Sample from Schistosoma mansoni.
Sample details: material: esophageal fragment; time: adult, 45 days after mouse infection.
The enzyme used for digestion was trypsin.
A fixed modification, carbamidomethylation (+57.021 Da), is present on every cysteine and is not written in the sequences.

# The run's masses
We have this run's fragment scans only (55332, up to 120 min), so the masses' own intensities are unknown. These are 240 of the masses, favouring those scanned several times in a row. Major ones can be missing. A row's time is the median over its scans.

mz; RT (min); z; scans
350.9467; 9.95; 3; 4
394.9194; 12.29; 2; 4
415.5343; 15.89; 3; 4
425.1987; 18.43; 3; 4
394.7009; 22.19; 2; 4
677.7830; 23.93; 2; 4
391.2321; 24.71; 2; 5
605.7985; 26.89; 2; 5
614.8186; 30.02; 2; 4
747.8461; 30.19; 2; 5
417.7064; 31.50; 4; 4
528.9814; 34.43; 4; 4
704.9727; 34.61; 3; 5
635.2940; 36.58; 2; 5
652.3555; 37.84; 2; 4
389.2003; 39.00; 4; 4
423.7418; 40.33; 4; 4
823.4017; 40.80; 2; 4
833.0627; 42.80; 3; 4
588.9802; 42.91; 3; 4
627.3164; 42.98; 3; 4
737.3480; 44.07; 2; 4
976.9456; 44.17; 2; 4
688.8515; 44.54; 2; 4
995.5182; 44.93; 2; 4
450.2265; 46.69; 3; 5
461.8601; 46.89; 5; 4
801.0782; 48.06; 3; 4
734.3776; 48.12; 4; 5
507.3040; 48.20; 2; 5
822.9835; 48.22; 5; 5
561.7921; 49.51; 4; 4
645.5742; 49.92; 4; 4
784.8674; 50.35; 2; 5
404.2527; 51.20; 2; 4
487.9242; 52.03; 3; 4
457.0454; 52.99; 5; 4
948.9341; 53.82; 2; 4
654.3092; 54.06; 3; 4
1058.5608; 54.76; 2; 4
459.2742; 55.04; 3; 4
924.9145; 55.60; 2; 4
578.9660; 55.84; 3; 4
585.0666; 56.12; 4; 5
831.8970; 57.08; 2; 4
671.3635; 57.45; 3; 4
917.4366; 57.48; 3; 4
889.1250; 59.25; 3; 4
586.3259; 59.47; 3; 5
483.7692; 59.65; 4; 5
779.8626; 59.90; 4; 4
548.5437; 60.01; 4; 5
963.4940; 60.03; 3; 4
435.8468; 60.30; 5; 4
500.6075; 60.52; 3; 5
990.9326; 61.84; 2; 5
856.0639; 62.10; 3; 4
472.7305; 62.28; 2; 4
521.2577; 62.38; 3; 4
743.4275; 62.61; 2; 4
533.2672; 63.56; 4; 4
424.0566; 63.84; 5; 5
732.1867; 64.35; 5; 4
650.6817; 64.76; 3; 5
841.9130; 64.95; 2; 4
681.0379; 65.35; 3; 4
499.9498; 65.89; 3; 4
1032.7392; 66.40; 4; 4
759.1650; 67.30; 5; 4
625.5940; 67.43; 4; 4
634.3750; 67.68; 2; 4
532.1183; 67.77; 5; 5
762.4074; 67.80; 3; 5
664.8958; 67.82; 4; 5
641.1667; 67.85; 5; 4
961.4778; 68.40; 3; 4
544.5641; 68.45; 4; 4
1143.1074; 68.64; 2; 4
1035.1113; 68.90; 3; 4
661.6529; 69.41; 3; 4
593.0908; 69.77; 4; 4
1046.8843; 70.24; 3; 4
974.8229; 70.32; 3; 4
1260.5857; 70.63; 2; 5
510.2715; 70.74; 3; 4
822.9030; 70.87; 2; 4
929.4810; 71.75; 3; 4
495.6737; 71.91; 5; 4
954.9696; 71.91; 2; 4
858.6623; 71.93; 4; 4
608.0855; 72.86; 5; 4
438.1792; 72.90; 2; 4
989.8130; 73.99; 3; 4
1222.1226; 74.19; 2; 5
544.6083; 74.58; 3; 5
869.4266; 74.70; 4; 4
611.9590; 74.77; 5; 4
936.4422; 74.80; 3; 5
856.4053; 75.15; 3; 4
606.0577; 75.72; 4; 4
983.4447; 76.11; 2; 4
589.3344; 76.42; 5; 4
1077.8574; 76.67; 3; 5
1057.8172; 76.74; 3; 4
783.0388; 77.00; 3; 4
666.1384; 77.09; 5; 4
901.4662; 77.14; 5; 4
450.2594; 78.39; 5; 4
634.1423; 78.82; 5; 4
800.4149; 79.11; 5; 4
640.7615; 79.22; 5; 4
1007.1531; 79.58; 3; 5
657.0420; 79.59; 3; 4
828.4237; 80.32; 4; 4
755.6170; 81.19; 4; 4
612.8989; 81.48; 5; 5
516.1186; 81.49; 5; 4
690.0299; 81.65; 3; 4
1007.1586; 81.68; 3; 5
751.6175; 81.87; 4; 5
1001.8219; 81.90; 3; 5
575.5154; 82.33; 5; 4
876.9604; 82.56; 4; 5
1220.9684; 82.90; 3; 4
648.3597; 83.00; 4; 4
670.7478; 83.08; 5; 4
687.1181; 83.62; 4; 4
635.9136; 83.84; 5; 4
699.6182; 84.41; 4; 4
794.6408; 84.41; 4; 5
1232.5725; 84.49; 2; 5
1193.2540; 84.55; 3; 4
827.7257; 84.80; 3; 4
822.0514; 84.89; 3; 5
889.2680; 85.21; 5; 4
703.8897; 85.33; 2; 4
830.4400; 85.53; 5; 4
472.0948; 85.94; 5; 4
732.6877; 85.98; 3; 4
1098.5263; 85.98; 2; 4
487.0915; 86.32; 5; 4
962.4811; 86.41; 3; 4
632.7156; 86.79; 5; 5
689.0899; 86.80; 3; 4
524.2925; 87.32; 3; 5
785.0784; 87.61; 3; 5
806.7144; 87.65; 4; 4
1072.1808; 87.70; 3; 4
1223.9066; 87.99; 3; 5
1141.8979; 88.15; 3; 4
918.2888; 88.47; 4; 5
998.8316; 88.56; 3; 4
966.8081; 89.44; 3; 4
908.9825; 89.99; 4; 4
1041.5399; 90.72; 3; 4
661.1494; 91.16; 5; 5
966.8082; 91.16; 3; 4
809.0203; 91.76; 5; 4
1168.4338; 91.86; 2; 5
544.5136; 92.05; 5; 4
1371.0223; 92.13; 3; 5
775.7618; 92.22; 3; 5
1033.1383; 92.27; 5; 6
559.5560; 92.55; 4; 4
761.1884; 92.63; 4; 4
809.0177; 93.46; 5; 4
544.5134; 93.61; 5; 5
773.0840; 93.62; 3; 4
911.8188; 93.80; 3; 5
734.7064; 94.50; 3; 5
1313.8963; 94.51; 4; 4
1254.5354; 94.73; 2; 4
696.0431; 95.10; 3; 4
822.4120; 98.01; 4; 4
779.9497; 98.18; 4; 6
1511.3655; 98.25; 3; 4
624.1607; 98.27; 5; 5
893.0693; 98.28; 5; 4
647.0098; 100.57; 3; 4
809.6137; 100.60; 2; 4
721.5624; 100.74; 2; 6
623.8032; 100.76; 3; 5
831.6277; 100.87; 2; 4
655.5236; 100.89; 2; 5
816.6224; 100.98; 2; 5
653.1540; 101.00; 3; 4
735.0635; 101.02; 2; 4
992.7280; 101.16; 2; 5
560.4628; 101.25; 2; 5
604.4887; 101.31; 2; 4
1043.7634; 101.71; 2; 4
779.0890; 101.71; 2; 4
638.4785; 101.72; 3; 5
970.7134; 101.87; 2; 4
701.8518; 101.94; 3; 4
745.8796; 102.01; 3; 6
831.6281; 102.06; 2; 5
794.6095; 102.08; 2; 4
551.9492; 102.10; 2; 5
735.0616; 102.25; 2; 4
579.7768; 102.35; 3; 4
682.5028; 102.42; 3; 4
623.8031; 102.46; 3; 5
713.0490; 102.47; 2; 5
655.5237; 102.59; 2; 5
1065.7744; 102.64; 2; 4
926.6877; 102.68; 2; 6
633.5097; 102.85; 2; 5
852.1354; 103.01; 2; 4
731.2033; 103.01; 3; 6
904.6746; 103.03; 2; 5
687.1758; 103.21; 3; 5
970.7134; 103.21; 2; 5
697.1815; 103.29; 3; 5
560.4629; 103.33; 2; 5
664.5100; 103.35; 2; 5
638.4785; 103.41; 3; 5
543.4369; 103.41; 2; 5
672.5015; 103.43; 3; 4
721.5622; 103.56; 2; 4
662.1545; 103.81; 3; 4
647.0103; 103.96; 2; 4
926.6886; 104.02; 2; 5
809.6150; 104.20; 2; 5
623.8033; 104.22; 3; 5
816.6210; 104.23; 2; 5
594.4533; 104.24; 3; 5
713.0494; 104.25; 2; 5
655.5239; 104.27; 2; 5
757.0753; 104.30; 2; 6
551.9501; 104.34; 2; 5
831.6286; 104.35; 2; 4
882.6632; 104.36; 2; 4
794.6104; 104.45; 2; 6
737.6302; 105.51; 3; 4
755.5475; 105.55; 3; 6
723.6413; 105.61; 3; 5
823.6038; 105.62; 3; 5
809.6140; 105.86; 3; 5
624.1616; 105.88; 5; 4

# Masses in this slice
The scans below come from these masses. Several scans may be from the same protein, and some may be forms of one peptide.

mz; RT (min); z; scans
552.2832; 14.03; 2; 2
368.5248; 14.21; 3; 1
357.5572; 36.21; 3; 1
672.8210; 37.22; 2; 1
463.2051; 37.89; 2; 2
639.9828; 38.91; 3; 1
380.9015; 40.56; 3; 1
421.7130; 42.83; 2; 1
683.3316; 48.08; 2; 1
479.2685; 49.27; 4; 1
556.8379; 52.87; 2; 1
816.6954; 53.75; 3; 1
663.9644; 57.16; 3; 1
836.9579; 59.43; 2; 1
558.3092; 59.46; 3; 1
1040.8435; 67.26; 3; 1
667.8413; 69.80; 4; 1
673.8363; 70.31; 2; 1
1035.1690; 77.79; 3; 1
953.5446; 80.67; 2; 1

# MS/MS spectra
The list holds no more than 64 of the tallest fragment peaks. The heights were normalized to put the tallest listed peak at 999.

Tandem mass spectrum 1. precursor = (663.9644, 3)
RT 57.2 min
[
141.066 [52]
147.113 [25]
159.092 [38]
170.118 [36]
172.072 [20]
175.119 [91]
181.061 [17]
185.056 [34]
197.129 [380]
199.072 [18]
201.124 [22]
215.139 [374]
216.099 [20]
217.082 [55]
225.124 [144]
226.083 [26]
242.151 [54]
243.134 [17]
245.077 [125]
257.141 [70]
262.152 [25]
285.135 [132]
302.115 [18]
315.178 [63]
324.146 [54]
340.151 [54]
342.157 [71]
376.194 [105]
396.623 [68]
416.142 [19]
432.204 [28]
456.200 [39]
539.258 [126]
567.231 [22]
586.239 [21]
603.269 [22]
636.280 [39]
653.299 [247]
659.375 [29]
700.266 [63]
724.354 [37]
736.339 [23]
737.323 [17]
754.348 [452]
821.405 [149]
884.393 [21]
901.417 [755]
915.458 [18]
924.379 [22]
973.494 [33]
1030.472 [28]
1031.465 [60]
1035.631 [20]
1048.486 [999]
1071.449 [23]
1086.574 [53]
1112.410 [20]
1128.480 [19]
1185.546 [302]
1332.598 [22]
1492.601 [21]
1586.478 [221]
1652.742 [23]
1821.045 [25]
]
Ions assigned:
* 175.119 = y1 +R
* 262.152 = y2 +S
* 376.194 = y3 +N
* 539.258 = y4 +Y
* 653.299 = y5 +N
* 754.348 = y6 +T
* 901.417 = y7 +F
* 1048.486 = y8 +F
* 1185.546 = y9 +H
* 243.134 = b2 +EL
* 636.280 = y5-NH3
* 736.339 = y6-H2O
* 737.323 = y6-NH3
* 884.393 = y7-NH3
* 1030.472 = y8-H2O
* 1031.465 = y8-NH3
* 225.124 = b2-H2O
* 340.151 = b3-H2O
* 924.379 = b8-H2O
* 1071.449 = b9-H2O
* 215.139 = a2
* 172.072 = NG internal
* 216.099 = TN internal
* 217.082 = DE-CO internal
* 245.077 = DE internal
* 257.141 = FH-CO internal
* 285.135 = FH internal
* 342.157 = GFH internal
* 416.142 = DENG internal
* 432.204 = FHF internal
* 456.200 = NGFH internal
Suggested sequence: ELDENGFHFFTNYNSR (99%)
From: pyridoxal 5'-phosphate synthase (PNPO, G4M1K6)

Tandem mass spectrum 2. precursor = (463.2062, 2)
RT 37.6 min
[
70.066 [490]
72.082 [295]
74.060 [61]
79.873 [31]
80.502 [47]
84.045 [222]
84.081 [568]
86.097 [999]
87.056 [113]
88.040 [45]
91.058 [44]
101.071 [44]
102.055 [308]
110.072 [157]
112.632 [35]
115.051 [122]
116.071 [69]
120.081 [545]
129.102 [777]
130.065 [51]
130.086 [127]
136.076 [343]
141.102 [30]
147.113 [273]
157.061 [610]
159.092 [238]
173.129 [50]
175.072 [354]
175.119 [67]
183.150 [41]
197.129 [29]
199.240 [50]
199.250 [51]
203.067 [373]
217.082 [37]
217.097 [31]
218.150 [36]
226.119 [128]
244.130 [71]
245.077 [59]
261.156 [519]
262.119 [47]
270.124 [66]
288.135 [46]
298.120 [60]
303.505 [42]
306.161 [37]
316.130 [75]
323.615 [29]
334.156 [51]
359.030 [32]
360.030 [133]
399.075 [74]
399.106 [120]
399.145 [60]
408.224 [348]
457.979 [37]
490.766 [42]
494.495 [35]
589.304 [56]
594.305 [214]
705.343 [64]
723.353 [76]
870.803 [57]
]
Ions assigned:
* 147.113 = y1 +K
* 261.156 = y2 +N
* 408.224 = y3 +F
* 594.305 = y4 +W
* 723.353 = y5 +E
* 203.067 = b2 +SD
* 129.102 = y1-H2O
* 130.086 = y1-NH3
* 244.130 = y2-NH3
* 705.343 = y5-H2O
* 175.072 = a2
* 84.045 = imm. E-H2O
* 84.081 = imm. K-NH3
* 87.056 = imm. N
* 88.040 = imm. D
* 102.055 = imm. E
* 120.081 = imm. F
* 159.092 = imm. W
Suggested sequence: SDEWFNK (99%)
From: Glyoxalase domain-containing protein 4 (A0A3Q0KBH1)

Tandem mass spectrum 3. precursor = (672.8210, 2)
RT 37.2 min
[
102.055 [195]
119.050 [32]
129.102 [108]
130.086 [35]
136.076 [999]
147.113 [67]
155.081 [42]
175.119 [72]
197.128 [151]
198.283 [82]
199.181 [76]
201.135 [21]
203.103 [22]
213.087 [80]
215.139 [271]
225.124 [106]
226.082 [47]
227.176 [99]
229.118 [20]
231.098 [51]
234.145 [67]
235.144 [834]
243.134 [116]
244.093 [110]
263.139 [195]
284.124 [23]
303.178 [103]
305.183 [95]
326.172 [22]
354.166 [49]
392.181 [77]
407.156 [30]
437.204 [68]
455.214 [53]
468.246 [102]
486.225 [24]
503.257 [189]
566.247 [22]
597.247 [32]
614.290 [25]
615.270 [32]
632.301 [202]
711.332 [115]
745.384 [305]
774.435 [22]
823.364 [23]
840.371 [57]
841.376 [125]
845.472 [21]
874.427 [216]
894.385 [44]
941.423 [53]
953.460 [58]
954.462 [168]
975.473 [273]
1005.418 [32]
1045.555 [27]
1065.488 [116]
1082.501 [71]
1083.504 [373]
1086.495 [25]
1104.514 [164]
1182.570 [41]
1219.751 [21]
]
Ions assigned:
* 147.113 = y1 +K
* 234.145 = y2 +S
* 305.183 = y3 +A
* 468.246 = y4 +Y
* 711.332 = y6 +NE
* 840.371 = y7 +E
* 953.460 = y8 +L
* 1082.501 = y9 +E
* 263.139 = b2 +YV
* 392.181 = b3 +E
* 129.102 = y1-H2O
* 130.086 = y1-NH3
* 235.144 = a2
* 407.156 = NEY internal
* 102.055 = imm. E
* 136.076 = imm. Y
Suggested sequence: YVELENEYASK (99%)
From: pyridoxal 5'-phosphate synthase (PNPO, G4M1K6)

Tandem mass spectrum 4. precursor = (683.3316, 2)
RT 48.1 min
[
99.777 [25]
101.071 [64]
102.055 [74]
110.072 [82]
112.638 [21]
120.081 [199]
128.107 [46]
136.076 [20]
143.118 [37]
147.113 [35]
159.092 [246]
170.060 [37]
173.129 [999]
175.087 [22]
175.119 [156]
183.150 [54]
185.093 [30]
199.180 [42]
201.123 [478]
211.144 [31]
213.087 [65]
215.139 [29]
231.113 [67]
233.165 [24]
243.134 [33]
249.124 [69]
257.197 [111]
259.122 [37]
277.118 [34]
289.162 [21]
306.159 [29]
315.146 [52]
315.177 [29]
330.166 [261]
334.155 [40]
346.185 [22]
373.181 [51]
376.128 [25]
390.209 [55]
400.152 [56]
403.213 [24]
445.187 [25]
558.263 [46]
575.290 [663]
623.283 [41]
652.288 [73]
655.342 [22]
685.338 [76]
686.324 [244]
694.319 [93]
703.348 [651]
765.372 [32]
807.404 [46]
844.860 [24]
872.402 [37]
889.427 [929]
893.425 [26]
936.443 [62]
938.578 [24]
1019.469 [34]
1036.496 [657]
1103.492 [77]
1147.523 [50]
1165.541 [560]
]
Ions assigned:
* 175.119 = y1 +R
* 289.162 = y2 +N
* 390.209 = y3 +T
* 575.290 = y5 +GQ
* 703.348 = y6 +Q
* 889.427 = y7 +W
* 1036.496 = y8 +F
* 1165.541 = y9 +E
* 201.123 = b2 +SI
* 330.166 = b3 +E
* 373.181 = y3-NH3
* 558.263 = y5-NH3
* 685.338 = y6-H2O
* 686.324 = y6-NH3
* 872.402 = y7-NH3
* 1019.469 = y8-NH3
* 1147.523 = y9-H2O
* 173.129 = a2
* 215.139 = IE-CO internal
* 243.134 = IE internal
* 249.124 = EF-CO internal
* 277.118 = EF internal
* 306.159 = FW-CO internal
* 315.146 = WQ internal
* 334.155 = FW internal
* 101.071 = imm. Q
* 102.055 = imm. E
* 120.081 = imm. F
* 159.092 = imm. W
Suggested sequence: SIEFWQGQTNR (99%)
From: pyridoxal 5'-phosphate synthase (PNPO, G4M1K6)

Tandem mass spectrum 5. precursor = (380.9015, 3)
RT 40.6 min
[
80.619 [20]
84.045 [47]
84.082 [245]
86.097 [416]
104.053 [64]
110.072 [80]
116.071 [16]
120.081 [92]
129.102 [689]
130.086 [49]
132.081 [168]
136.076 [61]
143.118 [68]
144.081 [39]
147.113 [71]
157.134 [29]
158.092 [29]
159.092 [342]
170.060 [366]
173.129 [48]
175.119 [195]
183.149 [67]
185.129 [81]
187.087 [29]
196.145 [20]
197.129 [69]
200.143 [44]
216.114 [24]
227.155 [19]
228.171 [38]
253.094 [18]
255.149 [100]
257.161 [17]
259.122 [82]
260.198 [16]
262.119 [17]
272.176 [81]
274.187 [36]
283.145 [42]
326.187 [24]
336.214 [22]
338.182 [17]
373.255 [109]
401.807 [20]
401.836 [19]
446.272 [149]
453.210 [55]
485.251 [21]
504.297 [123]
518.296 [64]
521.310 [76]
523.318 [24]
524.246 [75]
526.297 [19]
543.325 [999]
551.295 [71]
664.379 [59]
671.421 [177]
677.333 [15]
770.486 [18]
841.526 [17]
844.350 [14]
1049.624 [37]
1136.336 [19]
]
Ions assigned:
* 175.119 = y1 +R
* 446.272 = y4 +SLA
* 543.325 = y5 +P
* 671.421 = y6 +K
* 336.214 = y6 2+
* 770.486 = y7 +V
* 841.526 = y8 +A
* 158.092 = y1-NH3
* 526.297 = y5-NH3
* 272.176 = a2
* 84.082 = imm. K-NH3
* 86.097 = imm. L/I
* 159.092 = imm. W
Suggested sequence: WLAVKPSLAR (99%)
From: GPI transamidase component PIG-T (A0A5K4F8T3)
Probably co-isolated: SLHDAIMVVR, 3+, precursor 380.88. Ions: y2 274.187, b3 338.182, y3 373.255, b4 453.210, y4 504.297, b5 524.246

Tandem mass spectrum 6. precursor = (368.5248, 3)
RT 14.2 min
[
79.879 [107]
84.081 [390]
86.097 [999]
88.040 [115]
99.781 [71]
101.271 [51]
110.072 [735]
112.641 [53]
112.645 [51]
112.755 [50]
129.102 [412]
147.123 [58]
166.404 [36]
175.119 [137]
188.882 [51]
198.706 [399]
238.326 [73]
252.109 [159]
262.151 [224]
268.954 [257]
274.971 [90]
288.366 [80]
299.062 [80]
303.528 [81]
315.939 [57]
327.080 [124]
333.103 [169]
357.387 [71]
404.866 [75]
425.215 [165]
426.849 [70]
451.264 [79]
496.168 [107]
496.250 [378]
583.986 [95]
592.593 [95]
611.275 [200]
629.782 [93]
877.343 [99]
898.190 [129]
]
Ions assigned:
* 175.119 = y1 +R
* 262.151 = y2 +S
* 425.215 = y3 +Y
* 496.250 = y4 +A
* 611.275 = y5 +D
* 252.109 = HN internal
* 84.081 = imm. K-NH3
* 86.097 = imm. L/I
* 88.040 = imm. D
* 110.072 = imm. H
Suggested sequence: IHNKDAYSR (99%)
From: Glyoxalase domain-containing protein 4 (A0A3Q0KBH1)

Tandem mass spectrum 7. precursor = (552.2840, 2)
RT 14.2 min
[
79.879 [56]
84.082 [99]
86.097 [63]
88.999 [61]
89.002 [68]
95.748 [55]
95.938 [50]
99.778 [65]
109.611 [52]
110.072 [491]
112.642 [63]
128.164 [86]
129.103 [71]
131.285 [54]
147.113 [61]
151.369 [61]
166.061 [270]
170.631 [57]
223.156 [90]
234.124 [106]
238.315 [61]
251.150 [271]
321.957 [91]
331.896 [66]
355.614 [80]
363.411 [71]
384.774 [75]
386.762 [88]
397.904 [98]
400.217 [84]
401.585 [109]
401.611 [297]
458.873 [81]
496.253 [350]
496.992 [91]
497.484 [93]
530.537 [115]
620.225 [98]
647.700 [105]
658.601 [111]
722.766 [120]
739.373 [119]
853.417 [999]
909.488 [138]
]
Ions assigned:
* 496.253 = y4
* 739.373 = y6 +KD
* 853.417 = y7 +N
* 251.150 = b2 +IH
* 223.156 = a2
* 84.082 = imm. K-NH3
* 86.097 = imm. L/I
* 110.072 = imm. H
Suggested sequence: IHNKDAYSR (90%)
From: Glyoxalase domain-containing protein 4 (A0A3Q0KBH1)

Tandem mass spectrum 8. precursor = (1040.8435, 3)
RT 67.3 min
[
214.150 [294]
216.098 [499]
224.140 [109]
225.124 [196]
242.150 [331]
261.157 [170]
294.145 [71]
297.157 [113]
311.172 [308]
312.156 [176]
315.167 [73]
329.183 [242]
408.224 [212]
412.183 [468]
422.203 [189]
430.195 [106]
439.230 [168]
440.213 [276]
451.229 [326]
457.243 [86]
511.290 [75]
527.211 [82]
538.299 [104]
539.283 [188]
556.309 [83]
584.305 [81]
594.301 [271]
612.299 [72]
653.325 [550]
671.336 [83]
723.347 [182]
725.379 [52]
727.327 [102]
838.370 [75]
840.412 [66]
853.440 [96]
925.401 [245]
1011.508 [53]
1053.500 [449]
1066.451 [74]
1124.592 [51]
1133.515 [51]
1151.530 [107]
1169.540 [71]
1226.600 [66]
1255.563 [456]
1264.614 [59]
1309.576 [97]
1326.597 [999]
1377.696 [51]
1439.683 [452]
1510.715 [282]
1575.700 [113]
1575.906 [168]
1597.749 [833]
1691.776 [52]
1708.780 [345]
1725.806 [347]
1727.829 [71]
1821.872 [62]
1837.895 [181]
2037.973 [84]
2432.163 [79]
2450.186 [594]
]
Compared with scan 2, the neutral mass is about 2195.11 Da heavier. Shared peaks include scan 2's y2, y3, y4 and y5.
Ions assigned:
* 261.157 = y2 +NK
* 408.224 = y3 +F
* 594.301 = y4 +W
* 723.347 = y5 +E
* 838.370 = y6 +D
* 925.401 = y7 +S
* 1053.500 = y8 +K
* 1255.563 = y10 +SD
* 1326.597 = y11 +A
* 1439.683 = y12 +I
* 1510.715 = y13 +A
* 1597.749 = y14 +S
* 1725.806 = y15 +Q
* 2450.186 = y22
* 242.150 = b2 +QL
* 329.183 = b3 +S
* 457.243 = b4 +Q
* 556.309 = b5 +V
* 671.336 = b6 +D
* 1169.540 = b11
* 1309.576 = y11-NH3
* 1708.780 = y15-NH3
* 1821.872 = y16-NH3
* 2432.163 = y22-H2O
* 224.140 = b2-H2O
* 225.124 = b2-NH3
* 311.172 = b3-H2O
* 312.156 = b3-NH3
* 439.230 = b4-H2O
* 440.213 = b4-NH3
* 538.299 = b5-H2O
* 539.283 = b5-NH3
* 653.325 = b6-H2O
* 1151.530 = b11-H2O
* 1264.614 = b12-H2O
* 1377.696 = b13-H2O
* 216.098 = SQ internal
* 297.157 = PQA internal
* 315.167 = SQV internal
* 412.183 = DPQA internal
* 430.195 = SQVD internal
* 612.299 = PQADSL internal
Suggested sequence: QLSQVDPQADSLLQSAIASDKSDEWFNK (99%)
From: Glyoxalase domain-containing protein 4 (A0A3Q0KBH1)

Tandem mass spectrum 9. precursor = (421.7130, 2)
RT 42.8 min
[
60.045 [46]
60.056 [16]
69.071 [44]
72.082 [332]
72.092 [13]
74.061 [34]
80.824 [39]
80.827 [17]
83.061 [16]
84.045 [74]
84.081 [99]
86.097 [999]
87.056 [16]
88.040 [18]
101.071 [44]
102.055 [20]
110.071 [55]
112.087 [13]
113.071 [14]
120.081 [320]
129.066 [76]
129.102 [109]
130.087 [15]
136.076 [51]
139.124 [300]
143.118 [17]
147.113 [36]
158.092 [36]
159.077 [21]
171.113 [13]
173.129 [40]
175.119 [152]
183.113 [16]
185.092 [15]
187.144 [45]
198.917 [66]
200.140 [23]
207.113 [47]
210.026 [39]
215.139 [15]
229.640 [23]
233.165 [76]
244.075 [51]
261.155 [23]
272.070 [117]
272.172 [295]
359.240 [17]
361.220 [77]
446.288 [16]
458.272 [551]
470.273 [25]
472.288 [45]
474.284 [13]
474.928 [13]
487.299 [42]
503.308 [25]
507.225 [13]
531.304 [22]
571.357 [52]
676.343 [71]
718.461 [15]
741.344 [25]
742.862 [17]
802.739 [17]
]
Ions assigned:
* 175.119 = y1 +R
* 361.220 = y3 +SV
* 458.272 = y4 +P
* 229.640 = y4 2+
* 571.357 = y5 +I
* 272.070 = b2 +[Gln->pyro-Glu]-QC
* 158.092 = y1-NH3
* 84.045 = a1
* 244.075 = a2
* 185.092 = PS internal
* 60.045 = imm. S
* 72.082 = imm. V
* 86.097 = imm. L/I
* 101.071 = imm. Q
* 112.087 = imm. R-NH3
Suggested sequence: [Gln->pyro-Glu]-QCIPSVR (98%)
From: pyridoxal 5'-phosphate synthase (PNPO, G4M1K6)

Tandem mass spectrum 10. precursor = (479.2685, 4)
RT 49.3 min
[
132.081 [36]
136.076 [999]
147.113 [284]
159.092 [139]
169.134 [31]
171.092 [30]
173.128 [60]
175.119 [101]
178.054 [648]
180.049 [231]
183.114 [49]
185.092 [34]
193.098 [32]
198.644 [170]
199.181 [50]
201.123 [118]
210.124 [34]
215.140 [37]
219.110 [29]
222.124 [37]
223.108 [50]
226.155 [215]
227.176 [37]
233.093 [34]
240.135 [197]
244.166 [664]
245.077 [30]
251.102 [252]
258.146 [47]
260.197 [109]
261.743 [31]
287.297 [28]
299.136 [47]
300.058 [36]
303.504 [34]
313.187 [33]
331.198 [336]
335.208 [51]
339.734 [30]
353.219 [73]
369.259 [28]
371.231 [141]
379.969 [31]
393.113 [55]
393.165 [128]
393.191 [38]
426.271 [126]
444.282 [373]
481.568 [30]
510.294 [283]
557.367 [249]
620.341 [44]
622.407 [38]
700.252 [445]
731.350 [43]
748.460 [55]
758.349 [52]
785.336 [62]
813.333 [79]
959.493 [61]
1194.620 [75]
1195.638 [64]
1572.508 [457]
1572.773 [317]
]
Ions assigned:
* 147.113 = y1 +K
* 244.166 = y2 +P
* 331.198 = y3 +S
* 444.282 = y4 +L
* 557.367 = y5 +I
* 258.146 = b2 +EK
* 371.231 = b3 +L
* 1194.620 = b11
* 226.155 = y2-H2O
* 313.187 = y3-H2O
* 426.271 = y4-H2O
* 240.135 = b2-H2O
* 353.219 = b3-H2O
* 173.128 = LS-CO internal
* 183.114 = LS-H2O internal
* 185.092 = PS internal
* 199.181 = IL-CO internal
* 201.123 = LS internal
* 227.176 = IL internal
* 299.136 = PSN internal
* 136.076 = imm. Y
* 159.092 = imm. W
Suggested sequence: EKLPKPSNWGGYILSPK (99%)
From: pyridoxal 5'-phosphate synthase (PNPO, G4M1K6)

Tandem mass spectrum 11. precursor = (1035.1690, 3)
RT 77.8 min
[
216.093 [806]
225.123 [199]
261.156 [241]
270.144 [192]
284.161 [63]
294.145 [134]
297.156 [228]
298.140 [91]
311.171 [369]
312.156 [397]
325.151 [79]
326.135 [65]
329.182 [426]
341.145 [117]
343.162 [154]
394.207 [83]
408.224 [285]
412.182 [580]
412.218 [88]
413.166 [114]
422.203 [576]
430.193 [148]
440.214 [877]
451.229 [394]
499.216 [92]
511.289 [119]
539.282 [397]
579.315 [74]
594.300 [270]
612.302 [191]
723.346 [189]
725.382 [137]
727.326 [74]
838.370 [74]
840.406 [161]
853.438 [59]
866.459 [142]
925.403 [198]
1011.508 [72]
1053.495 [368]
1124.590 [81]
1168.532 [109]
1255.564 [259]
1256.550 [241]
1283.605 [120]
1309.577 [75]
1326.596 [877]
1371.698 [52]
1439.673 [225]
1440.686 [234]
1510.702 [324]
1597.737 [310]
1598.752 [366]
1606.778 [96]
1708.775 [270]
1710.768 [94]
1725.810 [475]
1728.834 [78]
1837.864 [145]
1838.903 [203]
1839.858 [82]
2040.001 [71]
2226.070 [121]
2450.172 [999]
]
Relative to scan 8, the neutral mass is about 17.02 Da lighter. The peaks in common include that scan's y8, y10, y11, y12, y13, y14, y15 and y22. Shifted by that mass: scan 8's b2 to 225.123, b3 to 312.156, b4 to 440.214, b5 to 539.282.
Ions assigned:
* 261.156 = y2 +NK
* 408.224 = y3 +F
* 594.300 = y4 +W
* 723.346 = y5 +E
* 838.370 = y6 +D
* 925.403 = y7 +S
* 1053.495 = y8 +K
* 1168.532 = y9 +D
* 1255.564 = y10 +S
* 1326.596 = y11 +A
* 1439.673 = y12 +I
* 1510.702 = y13 +A
* 1597.737 = y14 +S
* 1725.810 = y15 +Q
* 1838.903 = y16 +L
* 2450.172 = y22
* 225.123 = b2 +[Gln->pyro-Glu]-QL
* 312.156 = b3 +S
* 440.214 = b4 +Q
* 539.282 = b5 +V
* 1309.577 = y11-NH3
* 1708.775 = y15-NH3
* 1011.508 = y18-NH3 2+
* 294.145 = b3-H2O
* 422.203 = b4-H2O
* 284.161 = a3
* 412.218 = a4
* 511.289 = a5
* 297.156 = PQA internal
* 311.171 = LSQ-H2O internal
* 329.182 = LSQ internal
* 341.145 = DPQ internal
* 343.162 = QVD internal
* 412.182 = DPQA internal
* 430.193 = SQVD internal
* 499.216 = PQADS internal
* 612.302 = PQADSL internal
* 1440.686 = y12 isotope
* 1598.752 = y14 isotope
Suggested sequence: [Gln->pyro-Glu]-QLSQVDPQADSLLQSAIASDKSDEWFNK (99%)
From: Glyoxalase domain-containing protein 4 (A0A3Q0KBH1)

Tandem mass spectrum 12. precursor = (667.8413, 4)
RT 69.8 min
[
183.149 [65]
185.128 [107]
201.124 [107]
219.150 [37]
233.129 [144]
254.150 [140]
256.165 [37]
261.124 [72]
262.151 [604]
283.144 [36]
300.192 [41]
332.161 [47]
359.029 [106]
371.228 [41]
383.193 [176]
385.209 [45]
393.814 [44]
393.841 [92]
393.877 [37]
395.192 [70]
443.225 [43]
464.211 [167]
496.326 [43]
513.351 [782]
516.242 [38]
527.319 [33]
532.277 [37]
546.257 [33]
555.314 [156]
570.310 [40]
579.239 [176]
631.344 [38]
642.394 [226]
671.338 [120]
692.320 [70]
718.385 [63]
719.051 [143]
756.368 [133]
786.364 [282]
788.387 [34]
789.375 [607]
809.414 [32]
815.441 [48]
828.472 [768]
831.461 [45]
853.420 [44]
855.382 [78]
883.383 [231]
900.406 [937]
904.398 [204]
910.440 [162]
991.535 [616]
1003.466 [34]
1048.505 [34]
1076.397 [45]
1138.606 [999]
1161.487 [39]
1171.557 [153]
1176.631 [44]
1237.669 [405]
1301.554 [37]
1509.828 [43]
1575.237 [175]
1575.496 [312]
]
Ions assigned:
* 513.351 = y4
* 642.394 = y5 +E
* 828.472 = y6 +W
* 991.535 = y7 +Y
* 1138.606 = y8 +F
* 1237.669 = y9 +V
* 443.225 = b4
* 671.338 = b6 +LD
* 786.364 = b7 +D
* 900.406 = b8 +N
* 496.326 = y4-NH3
* 1048.505 = y17-NH3 2+
* 883.383 = b8-NH3
* 1301.554 = b12-NH3
* 201.124 = SL internal
* 233.129 = PY-CO internal
* 261.124 = PY internal
* 300.192 = SLV internal
* 332.161 = PYA internal
* 371.228 = ASLV internal
* 532.277 = PYASL internal
* 631.344 = PYASLV internal
Suggested sequence: KGQELDDNPYASLVFYWEPLKR (90%)
From: pyridoxal 5'-phosphate synthase (PNPO, G4M1K6)

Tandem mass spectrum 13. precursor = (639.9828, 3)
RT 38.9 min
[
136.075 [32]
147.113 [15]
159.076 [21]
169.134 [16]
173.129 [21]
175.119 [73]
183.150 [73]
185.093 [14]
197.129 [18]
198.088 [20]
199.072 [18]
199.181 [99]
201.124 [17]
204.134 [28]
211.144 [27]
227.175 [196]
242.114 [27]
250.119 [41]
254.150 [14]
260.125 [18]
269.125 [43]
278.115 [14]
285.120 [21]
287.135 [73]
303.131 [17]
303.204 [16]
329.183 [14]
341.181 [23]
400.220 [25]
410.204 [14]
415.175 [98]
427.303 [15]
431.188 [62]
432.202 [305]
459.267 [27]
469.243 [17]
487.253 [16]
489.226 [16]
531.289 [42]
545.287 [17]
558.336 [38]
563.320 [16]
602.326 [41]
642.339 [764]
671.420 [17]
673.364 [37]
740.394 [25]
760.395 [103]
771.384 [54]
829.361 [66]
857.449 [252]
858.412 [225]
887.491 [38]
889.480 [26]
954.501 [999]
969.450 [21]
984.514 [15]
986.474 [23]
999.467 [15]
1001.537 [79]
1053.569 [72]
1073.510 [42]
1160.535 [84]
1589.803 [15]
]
Ions assigned:
* 175.119 = y1 +R
* 432.202 = y3 +PC
* 545.287 = y4 +I
* 642.339 = y5 +P
* 771.384 = y6 +E
* 858.412 = y7 +S
* 986.474 = y8 +Q
* 1073.510 = y9 +S
* 1160.535 = y10 +S
* 159.076 = b2 +AS
* 287.135 = b3 +Q
* 400.220 = b4 +I
* 487.253 = b5 +S
* 415.175 = y3-NH3
* 969.450 = y8-NH3
* 269.125 = b3-H2O
* 469.243 = b5-H2O
* 740.394 = b8-H2O
* 173.129 = IS-CO internal
* 183.150 = PI-CO internal
* 201.124 = IS internal
* 211.144 = PI internal
* 242.114 = SAT-H2O internal
* 260.125 = SAT internal
* 285.120 = SSQ-H2O internal
* 303.131 = SSQ internal
* 329.183 = SQI internal
Suggested sequence: ASQISATVSSQSEPIPCR (99%)
From: pyridoxal 5'-phosphate synthase (PNPO, G4M1K6)
Probably co-isolated: ILVPPSAASAPTR, 2+, precursor 640.37. Ions: b2 227.175, y5 531.289, y6 602.326, y7 673.364, y8 760.395, y9 857.449, y10 954.501, y11 1053.569

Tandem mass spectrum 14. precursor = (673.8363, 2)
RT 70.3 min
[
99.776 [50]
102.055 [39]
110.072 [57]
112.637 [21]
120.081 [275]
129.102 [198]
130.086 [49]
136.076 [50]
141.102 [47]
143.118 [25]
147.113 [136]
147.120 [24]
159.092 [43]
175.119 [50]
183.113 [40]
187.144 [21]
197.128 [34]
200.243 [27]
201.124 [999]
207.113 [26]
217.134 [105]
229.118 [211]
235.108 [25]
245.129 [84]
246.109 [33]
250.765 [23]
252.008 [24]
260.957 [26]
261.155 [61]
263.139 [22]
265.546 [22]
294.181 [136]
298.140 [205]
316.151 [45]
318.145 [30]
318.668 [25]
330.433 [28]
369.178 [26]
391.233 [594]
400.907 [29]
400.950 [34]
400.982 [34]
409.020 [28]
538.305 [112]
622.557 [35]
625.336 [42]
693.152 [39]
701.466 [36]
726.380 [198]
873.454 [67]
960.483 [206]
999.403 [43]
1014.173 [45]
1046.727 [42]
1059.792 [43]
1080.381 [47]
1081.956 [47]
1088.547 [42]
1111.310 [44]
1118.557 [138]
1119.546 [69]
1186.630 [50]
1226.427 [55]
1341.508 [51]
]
Ions assigned:
* 147.113 = y1 +K
* 294.181 = y2 +F
* 391.233 = y3 +P
* 538.305 = y4 +F
* 625.336 = y5 +S
* 726.380 = y6 +T
* 873.454 = y7 +F
* 960.483 = y8 +S
* 1118.557 = y10 +SA
* 229.118 = b2 +DL
* 316.151 = b3 +S
* 129.102 = y1-H2O
* 130.086 = y1-NH3
* 298.140 = b3-H2O
* 369.178 = b4-H2O
* 201.124 = a2
* 207.113 = SF-CO internal
* 217.134 = FP-CO internal
* 235.108 = SF internal
* 245.129 = FP internal
* 246.109 = SAS internal
* 120.081 = imm. F
Suggested sequence: DLSASFTSFPFK (99%)
From: GPI transamidase component PIG-T (A0A5K4F8T3)

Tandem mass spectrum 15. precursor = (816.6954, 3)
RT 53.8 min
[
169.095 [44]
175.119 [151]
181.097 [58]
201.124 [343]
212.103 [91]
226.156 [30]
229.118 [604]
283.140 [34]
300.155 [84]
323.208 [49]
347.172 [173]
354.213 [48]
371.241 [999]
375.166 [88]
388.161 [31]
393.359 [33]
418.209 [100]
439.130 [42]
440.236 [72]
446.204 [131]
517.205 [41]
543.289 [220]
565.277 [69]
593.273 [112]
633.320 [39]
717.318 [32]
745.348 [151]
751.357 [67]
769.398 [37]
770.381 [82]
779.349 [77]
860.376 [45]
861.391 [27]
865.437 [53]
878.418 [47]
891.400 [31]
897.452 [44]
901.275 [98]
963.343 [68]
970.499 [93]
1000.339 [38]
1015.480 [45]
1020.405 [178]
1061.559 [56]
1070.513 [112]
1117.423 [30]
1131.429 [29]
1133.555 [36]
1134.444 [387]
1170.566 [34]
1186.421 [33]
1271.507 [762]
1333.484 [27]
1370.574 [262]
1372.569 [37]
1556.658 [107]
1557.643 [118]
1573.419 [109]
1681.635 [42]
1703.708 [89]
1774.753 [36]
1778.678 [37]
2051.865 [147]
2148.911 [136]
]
Ions assigned:
* 175.119 = y1 +R
* 371.241 = y3 +PV
* 543.289 = y5 +GD
* 860.376 = y8 +DSD
* 1020.405 = y9 +C
* 1134.444 = y10 +N
* 1271.507 = y11 +H
* 1370.574 = y12 +V
* 1556.658 = y13 +W
* 1774.753 = y15 +AF
* 2051.865 = y18 +GGY
* 2148.911 = y19 +P
* 229.118 = b2 +VE
* 300.155 = b3 +A
* 745.348 = b8
* 354.213 = y3-NH3
* 1117.423 = y10-NH3
* 201.124 = a2
* 169.095 = AP internal
* 212.103 = PGG internal
* 283.140 = APGG internal
* 375.166 = PGGY internal
* 446.204 = PGGYA internal
* 593.273 = PGGYAF internal
Suggested sequence: VEAPGGYAFWVHNCDSDGDPVR (99%)
From: Glyoxalase domain-containing protein 4 (A0A3Q0KBH1)

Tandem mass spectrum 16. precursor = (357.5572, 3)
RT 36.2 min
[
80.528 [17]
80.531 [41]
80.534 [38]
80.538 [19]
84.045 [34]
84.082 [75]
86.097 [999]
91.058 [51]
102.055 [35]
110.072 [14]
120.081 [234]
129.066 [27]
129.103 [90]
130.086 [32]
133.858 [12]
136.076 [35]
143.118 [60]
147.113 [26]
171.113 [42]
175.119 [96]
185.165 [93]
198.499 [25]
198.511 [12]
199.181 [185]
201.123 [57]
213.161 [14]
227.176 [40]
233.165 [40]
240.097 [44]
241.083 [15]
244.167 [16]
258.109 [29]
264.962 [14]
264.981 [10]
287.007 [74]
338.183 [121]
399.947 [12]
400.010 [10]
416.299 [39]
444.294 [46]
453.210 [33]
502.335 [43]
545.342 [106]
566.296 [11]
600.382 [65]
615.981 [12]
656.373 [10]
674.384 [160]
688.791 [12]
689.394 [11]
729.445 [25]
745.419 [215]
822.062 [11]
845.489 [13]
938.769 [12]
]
Ions assigned:
* 175.119 = y1 +R
* 416.299 = y3 +LK
* 545.342 = y4 +E
* 674.384 = y5 +E
* 745.419 = y6 +A
* 227.176 = b2 +LL
* 656.373 = y5-H2O
* 199.181 = a2
* 143.118 = VA-CO internal
* 171.113 = VA internal
* 185.165 = LV-CO internal
* 213.161 = LV internal
* 84.045 = imm. E-H2O
* 84.082 = imm. K-NH3
* 86.097 = imm. L/I
* 102.055 = imm. E
Suggested sequence: LLVAEELKR (99%)
From: ADP-ribosylation factor-like protein 5B (G4LXZ4)

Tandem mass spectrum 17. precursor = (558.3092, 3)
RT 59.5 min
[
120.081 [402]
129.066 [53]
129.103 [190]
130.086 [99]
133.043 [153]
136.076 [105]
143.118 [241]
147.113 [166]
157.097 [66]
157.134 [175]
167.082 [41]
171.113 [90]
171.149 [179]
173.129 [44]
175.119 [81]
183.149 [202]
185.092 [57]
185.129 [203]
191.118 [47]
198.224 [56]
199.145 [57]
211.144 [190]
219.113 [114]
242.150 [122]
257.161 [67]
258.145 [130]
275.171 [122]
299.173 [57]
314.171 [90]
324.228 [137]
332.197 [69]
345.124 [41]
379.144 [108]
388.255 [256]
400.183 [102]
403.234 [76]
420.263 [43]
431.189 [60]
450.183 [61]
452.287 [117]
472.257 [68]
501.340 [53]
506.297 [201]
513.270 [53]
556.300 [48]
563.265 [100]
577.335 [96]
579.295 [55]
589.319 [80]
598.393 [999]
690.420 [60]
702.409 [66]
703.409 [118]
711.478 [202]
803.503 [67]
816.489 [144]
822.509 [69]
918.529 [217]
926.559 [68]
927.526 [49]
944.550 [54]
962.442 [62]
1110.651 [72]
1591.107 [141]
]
Ions assigned:
* 147.113 = y1 +K
* 275.171 = y2 +Q
* 388.255 = y3 +L
* 501.340 = y4 +I
* 598.393 = y5 +P
* 711.478 = y6 +L
* 926.559 = y8 +SQ
* 1110.651 = y10 +PS
* 185.129 = b2 +IA
* 332.197 = b3 +F
* 403.234 = b4 +A
* 563.265 = b5 +C
* 962.442 = b9
* 129.103 = y1-H2O
* 130.086 = y1-NH3
* 257.161 = y2-H2O
* 258.145 = y2-NH3
* 822.509 = y7-NH3
* 157.134 = a2
* 157.097 = PS-CO internal
* 167.082 = PS-H2O internal
* 183.149 = LP-CO internal
* 185.092 = PS internal
* 191.118 = AF-CO internal
* 211.144 = LP internal
* 219.113 = AF internal
* 242.150 = QL internal
* 324.228 = LPI internal
* 345.124 = CPS internal
* 379.144 = FAC internal
* 400.183 = PSSQ internal
* 450.183 = AFAC internal
* 452.287 = QLPI internal
* 513.270 = PSSQL internal
* 120.081 = imm. F
* 133.043 = imm. C(cam)
Suggested sequence: IAFACPSSQLPILQK (99%)
From: Glyoxalase domain-containing protein 4 (A0A3Q0KBH1)
Probably co-isolated: VVDLLAPYVK, 2+, precursor 558.84. Ions: b2 199.145, b3 314.171, y4 506.297, y5 577.335, y6 690.420, y7 803.503, y8 918.529

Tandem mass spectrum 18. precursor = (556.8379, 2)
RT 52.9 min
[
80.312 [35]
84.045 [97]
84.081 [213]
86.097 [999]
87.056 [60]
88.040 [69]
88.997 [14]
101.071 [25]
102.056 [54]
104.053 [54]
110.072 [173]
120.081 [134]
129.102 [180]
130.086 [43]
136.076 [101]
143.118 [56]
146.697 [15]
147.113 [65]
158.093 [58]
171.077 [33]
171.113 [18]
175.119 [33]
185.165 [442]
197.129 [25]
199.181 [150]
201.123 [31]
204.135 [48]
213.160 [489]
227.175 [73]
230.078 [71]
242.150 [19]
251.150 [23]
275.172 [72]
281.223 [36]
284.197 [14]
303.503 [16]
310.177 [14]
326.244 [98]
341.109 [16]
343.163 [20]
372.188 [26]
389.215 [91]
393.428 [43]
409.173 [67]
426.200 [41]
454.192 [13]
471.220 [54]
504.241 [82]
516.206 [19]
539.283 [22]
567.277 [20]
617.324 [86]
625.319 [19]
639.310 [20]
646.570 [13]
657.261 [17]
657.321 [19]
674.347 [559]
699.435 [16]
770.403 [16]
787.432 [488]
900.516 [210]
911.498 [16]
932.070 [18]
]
Ions assigned:
* 147.113 = y1 +K
* 204.135 = y2 +G
* 275.172 = y3 +A
* 389.215 = y4 +N
* 504.241 = y5 +D
* 617.324 = y6 +L
* 674.347 = y7 +G
* 787.432 = y8 +L
* 900.516 = y9 +I
* 213.160 = b2 +VI
* 326.244 = b3 +I
* 129.102 = y1-H2O
* 130.086 = y1-NH3
* 372.188 = y4-NH3
* 657.321 = y7-NH3
* 770.403 = y8-NH3
* 185.165 = a2
* 143.118 = LG-CO internal
* 171.113 = LG internal
* 199.181 = II-CO internal
* 227.175 = II internal
* 230.078 = DN internal
* 284.197 = ILG internal
* 343.163 = LDN internal
* 84.081 = imm. K-NH3
* 86.097 = imm. L/I
* 87.056 = imm. N
* 88.040 = imm. D
Suggested sequence: VIILGLDNAGK (85%); or VLILGLDNAGK (15%)
Mass alone cannot separate the I and L versions.
From: ADP-ribosylation factor-like protein 5B (G4LXZ4)

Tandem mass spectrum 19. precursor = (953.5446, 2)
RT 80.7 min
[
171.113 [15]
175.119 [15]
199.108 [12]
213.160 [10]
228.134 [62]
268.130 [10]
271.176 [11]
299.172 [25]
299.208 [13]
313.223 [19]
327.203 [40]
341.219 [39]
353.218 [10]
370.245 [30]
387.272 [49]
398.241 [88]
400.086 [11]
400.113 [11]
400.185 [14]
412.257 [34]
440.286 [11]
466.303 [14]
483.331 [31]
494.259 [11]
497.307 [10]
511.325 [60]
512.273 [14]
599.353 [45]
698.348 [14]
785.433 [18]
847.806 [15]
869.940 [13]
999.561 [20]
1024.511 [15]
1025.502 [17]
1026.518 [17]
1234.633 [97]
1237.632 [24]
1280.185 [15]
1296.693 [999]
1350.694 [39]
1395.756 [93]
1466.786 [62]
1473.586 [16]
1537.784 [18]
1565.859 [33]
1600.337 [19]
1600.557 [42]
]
Ions assigned:
* 175.119 = y1 +R
* 387.272 = y3 +VL
* 599.353 = y5 +PD
* 785.433 = y6 +W
* 999.561 = y8 +TL
* 1296.693 = y11 +PAE
* 1395.756 = y12 +V
* 1466.786 = y13 +A
* 1565.859 = y14 +V
* 228.134 = b3 +GGL
* 341.219 = b4 +I
* 440.286 = b5 +V
* 511.325 = b6 +A
* 271.176 = y2-NH3
* 370.245 = y3-NH3
* 313.223 = a4
* 483.331 = a6
* 171.113 = GL internal
* 213.160 = IV internal
* 512.273 = PAETL internal
* 698.348 = PAETLW internal
Suggested sequence: GGLIVAVPAETLWPDVLR (99%)
From: Sortilin (A0A3Q0KU73)

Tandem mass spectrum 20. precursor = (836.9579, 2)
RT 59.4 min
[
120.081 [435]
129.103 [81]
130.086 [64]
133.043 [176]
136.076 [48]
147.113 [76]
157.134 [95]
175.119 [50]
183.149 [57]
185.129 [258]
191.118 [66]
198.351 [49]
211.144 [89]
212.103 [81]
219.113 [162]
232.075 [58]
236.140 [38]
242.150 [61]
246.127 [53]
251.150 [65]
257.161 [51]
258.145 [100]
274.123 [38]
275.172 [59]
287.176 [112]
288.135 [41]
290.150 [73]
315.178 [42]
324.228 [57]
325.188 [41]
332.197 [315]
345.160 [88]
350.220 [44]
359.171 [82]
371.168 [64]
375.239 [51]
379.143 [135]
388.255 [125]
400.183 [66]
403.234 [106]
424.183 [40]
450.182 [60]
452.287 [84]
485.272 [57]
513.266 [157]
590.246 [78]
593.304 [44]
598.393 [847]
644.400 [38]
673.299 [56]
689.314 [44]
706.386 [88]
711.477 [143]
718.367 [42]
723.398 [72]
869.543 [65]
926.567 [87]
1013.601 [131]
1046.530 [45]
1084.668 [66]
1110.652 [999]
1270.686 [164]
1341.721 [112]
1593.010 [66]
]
The same neutral mass as scan 17, in a different charge state and at about the same time. The peaks in common include scan 17's b4, y1, y2, y3, y5, y6, y8 and y10.
Ions assigned:
* 147.113 = y1 +K
* 275.172 = y2 +Q
* 388.255 = y3 +L
* 598.393 = y5 +PI
* 711.477 = y6 +L
* 926.567 = y8 +SQ
* 1013.601 = y9 +S
* 1110.652 = y10 +P
* 1270.686 = y11 +C
* 1341.721 = y12 +A
* 185.129 = b2 +IA
* 332.197 = b3 +F
* 403.234 = b4 +A
* 129.103 = y1-H2O
* 130.086 = y1-NH3
* 257.161 = y2-H2O
* 258.145 = y2-NH3
* 157.134 = a2
* 375.239 = a4
* 183.149 = LP-CO internal
* 191.118 = AF-CO internal
* 211.144 = LP internal
* 219.113 = AF internal
* 232.075 = AC internal
* 242.150 = QL internal
* 290.150 = AFA internal
* 324.228 = LPI internal
* 379.143 = FAC internal
* 400.183 = PSSQ internal
* 450.182 = AFAC internal
* 452.287 = QLPI internal
* 513.266 = PSSQL internal
* 120.081 = imm. F
* 133.043 = imm. C(cam)
Suggested sequence: IAFACPSSQLPILQK (99%)
From: Glyoxalase domain-containing protein 4 (A0A3Q0KBH1)

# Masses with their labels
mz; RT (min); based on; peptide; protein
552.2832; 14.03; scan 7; IHNKDAYSR; Glyoxalase domain-containing protein 4 (A0A3Q0KBH1)
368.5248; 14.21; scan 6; IHNKDAYSR; Glyoxalase domain-containing protein 4 (A0A3Q0KBH1)
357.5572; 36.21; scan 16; LLVAEELKR; ADP-ribosylation factor-like protein 5B (G4LXZ4)
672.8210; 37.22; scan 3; YVELENEYASK; PNPO
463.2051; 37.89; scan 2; SDEWFNK; Glyoxalase domain-containing protein 4 (A0A3Q0KBH1)
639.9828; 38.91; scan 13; ASQISATVSSQSEPIPCR; PNPO
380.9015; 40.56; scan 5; WLAVKPSLAR; GPI transamidase component PIG-T (A0A5K4F8T3)
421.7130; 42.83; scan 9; [Gln->pyro-Glu]-QCIPSVR; PNPO
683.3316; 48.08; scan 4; SIEFWQGQTNR; PNPO
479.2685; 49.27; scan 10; EKLPKPSNWGGYILSPK; PNPO
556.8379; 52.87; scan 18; VIILGLDNAGK; ADP-ribosylation factor-like protein 5B (G4LXZ4)
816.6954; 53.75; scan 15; VEAPGGYAFWVHNCDSDGDPVR; Glyoxalase domain-containing protein 4 (A0A3Q0KBH1)
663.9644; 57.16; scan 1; ELDENGFHFFTNYNSR; PNPO
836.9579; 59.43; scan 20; IAFACPSSQLPILQK; Glyoxalase domain-containing protein 4 (A0A3Q0KBH1)
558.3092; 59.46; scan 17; IAFACPSSQLPILQK; Glyoxalase domain-containing protein 4 (A0A3Q0KBH1)
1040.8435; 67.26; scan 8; QLSQVDPQADSLLQSAIASDKSDEWFNK; Glyoxalase domain-containing protein 4 (A0A3Q0KBH1)
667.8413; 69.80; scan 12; KGQELDDNPYASLVFYWEPLKR; PNPO
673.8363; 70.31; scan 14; DLSASFTSFPFK; GPI transamidase component PIG-T (A0A5K4F8T3)
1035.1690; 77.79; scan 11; [Gln->pyro-Glu]-QLSQVDPQADSLLQSAIASDKSDEWFNK; Glyoxalase domain-containing protein 4 (A0A3Q0KBH1)
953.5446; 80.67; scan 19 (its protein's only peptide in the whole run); GGLIVAVPAETLWPDVLR; Sortilin (A0A3Q0KU73) (rests on one peptide)

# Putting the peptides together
- Scans 1, 3, 4, 9, 10, 12 and 13: 7 peptides of pyridoxal 5'-phosphate synthase (PNPO, G4M1K6). These scans cover residues 73-79, 85-122, 148-165 and 172-210 of its 246 residues.
- Scans 2, 6, 7, 8, 11, 15, 17 and 20: 5 peptides of Glyoxalase domain-containing protein 4 (A0A3Q0KBH1). These scans cover residues 91-99, 117-138, 199-213 and 260-287 of its 294 residues.
- Scans 5 and 14: 2 peptides of GPI transamidase component PIG-T (A0A5K4F8T3). These scans cover residues 311-322 and 402-411 of its 600 residues.
- Scans 16 and 18: 2 peptides of ADP-ribosylation factor-like protein 5B (G4LXZ4). These scans cover residues 19-29 and 109-117 of its 178 residues.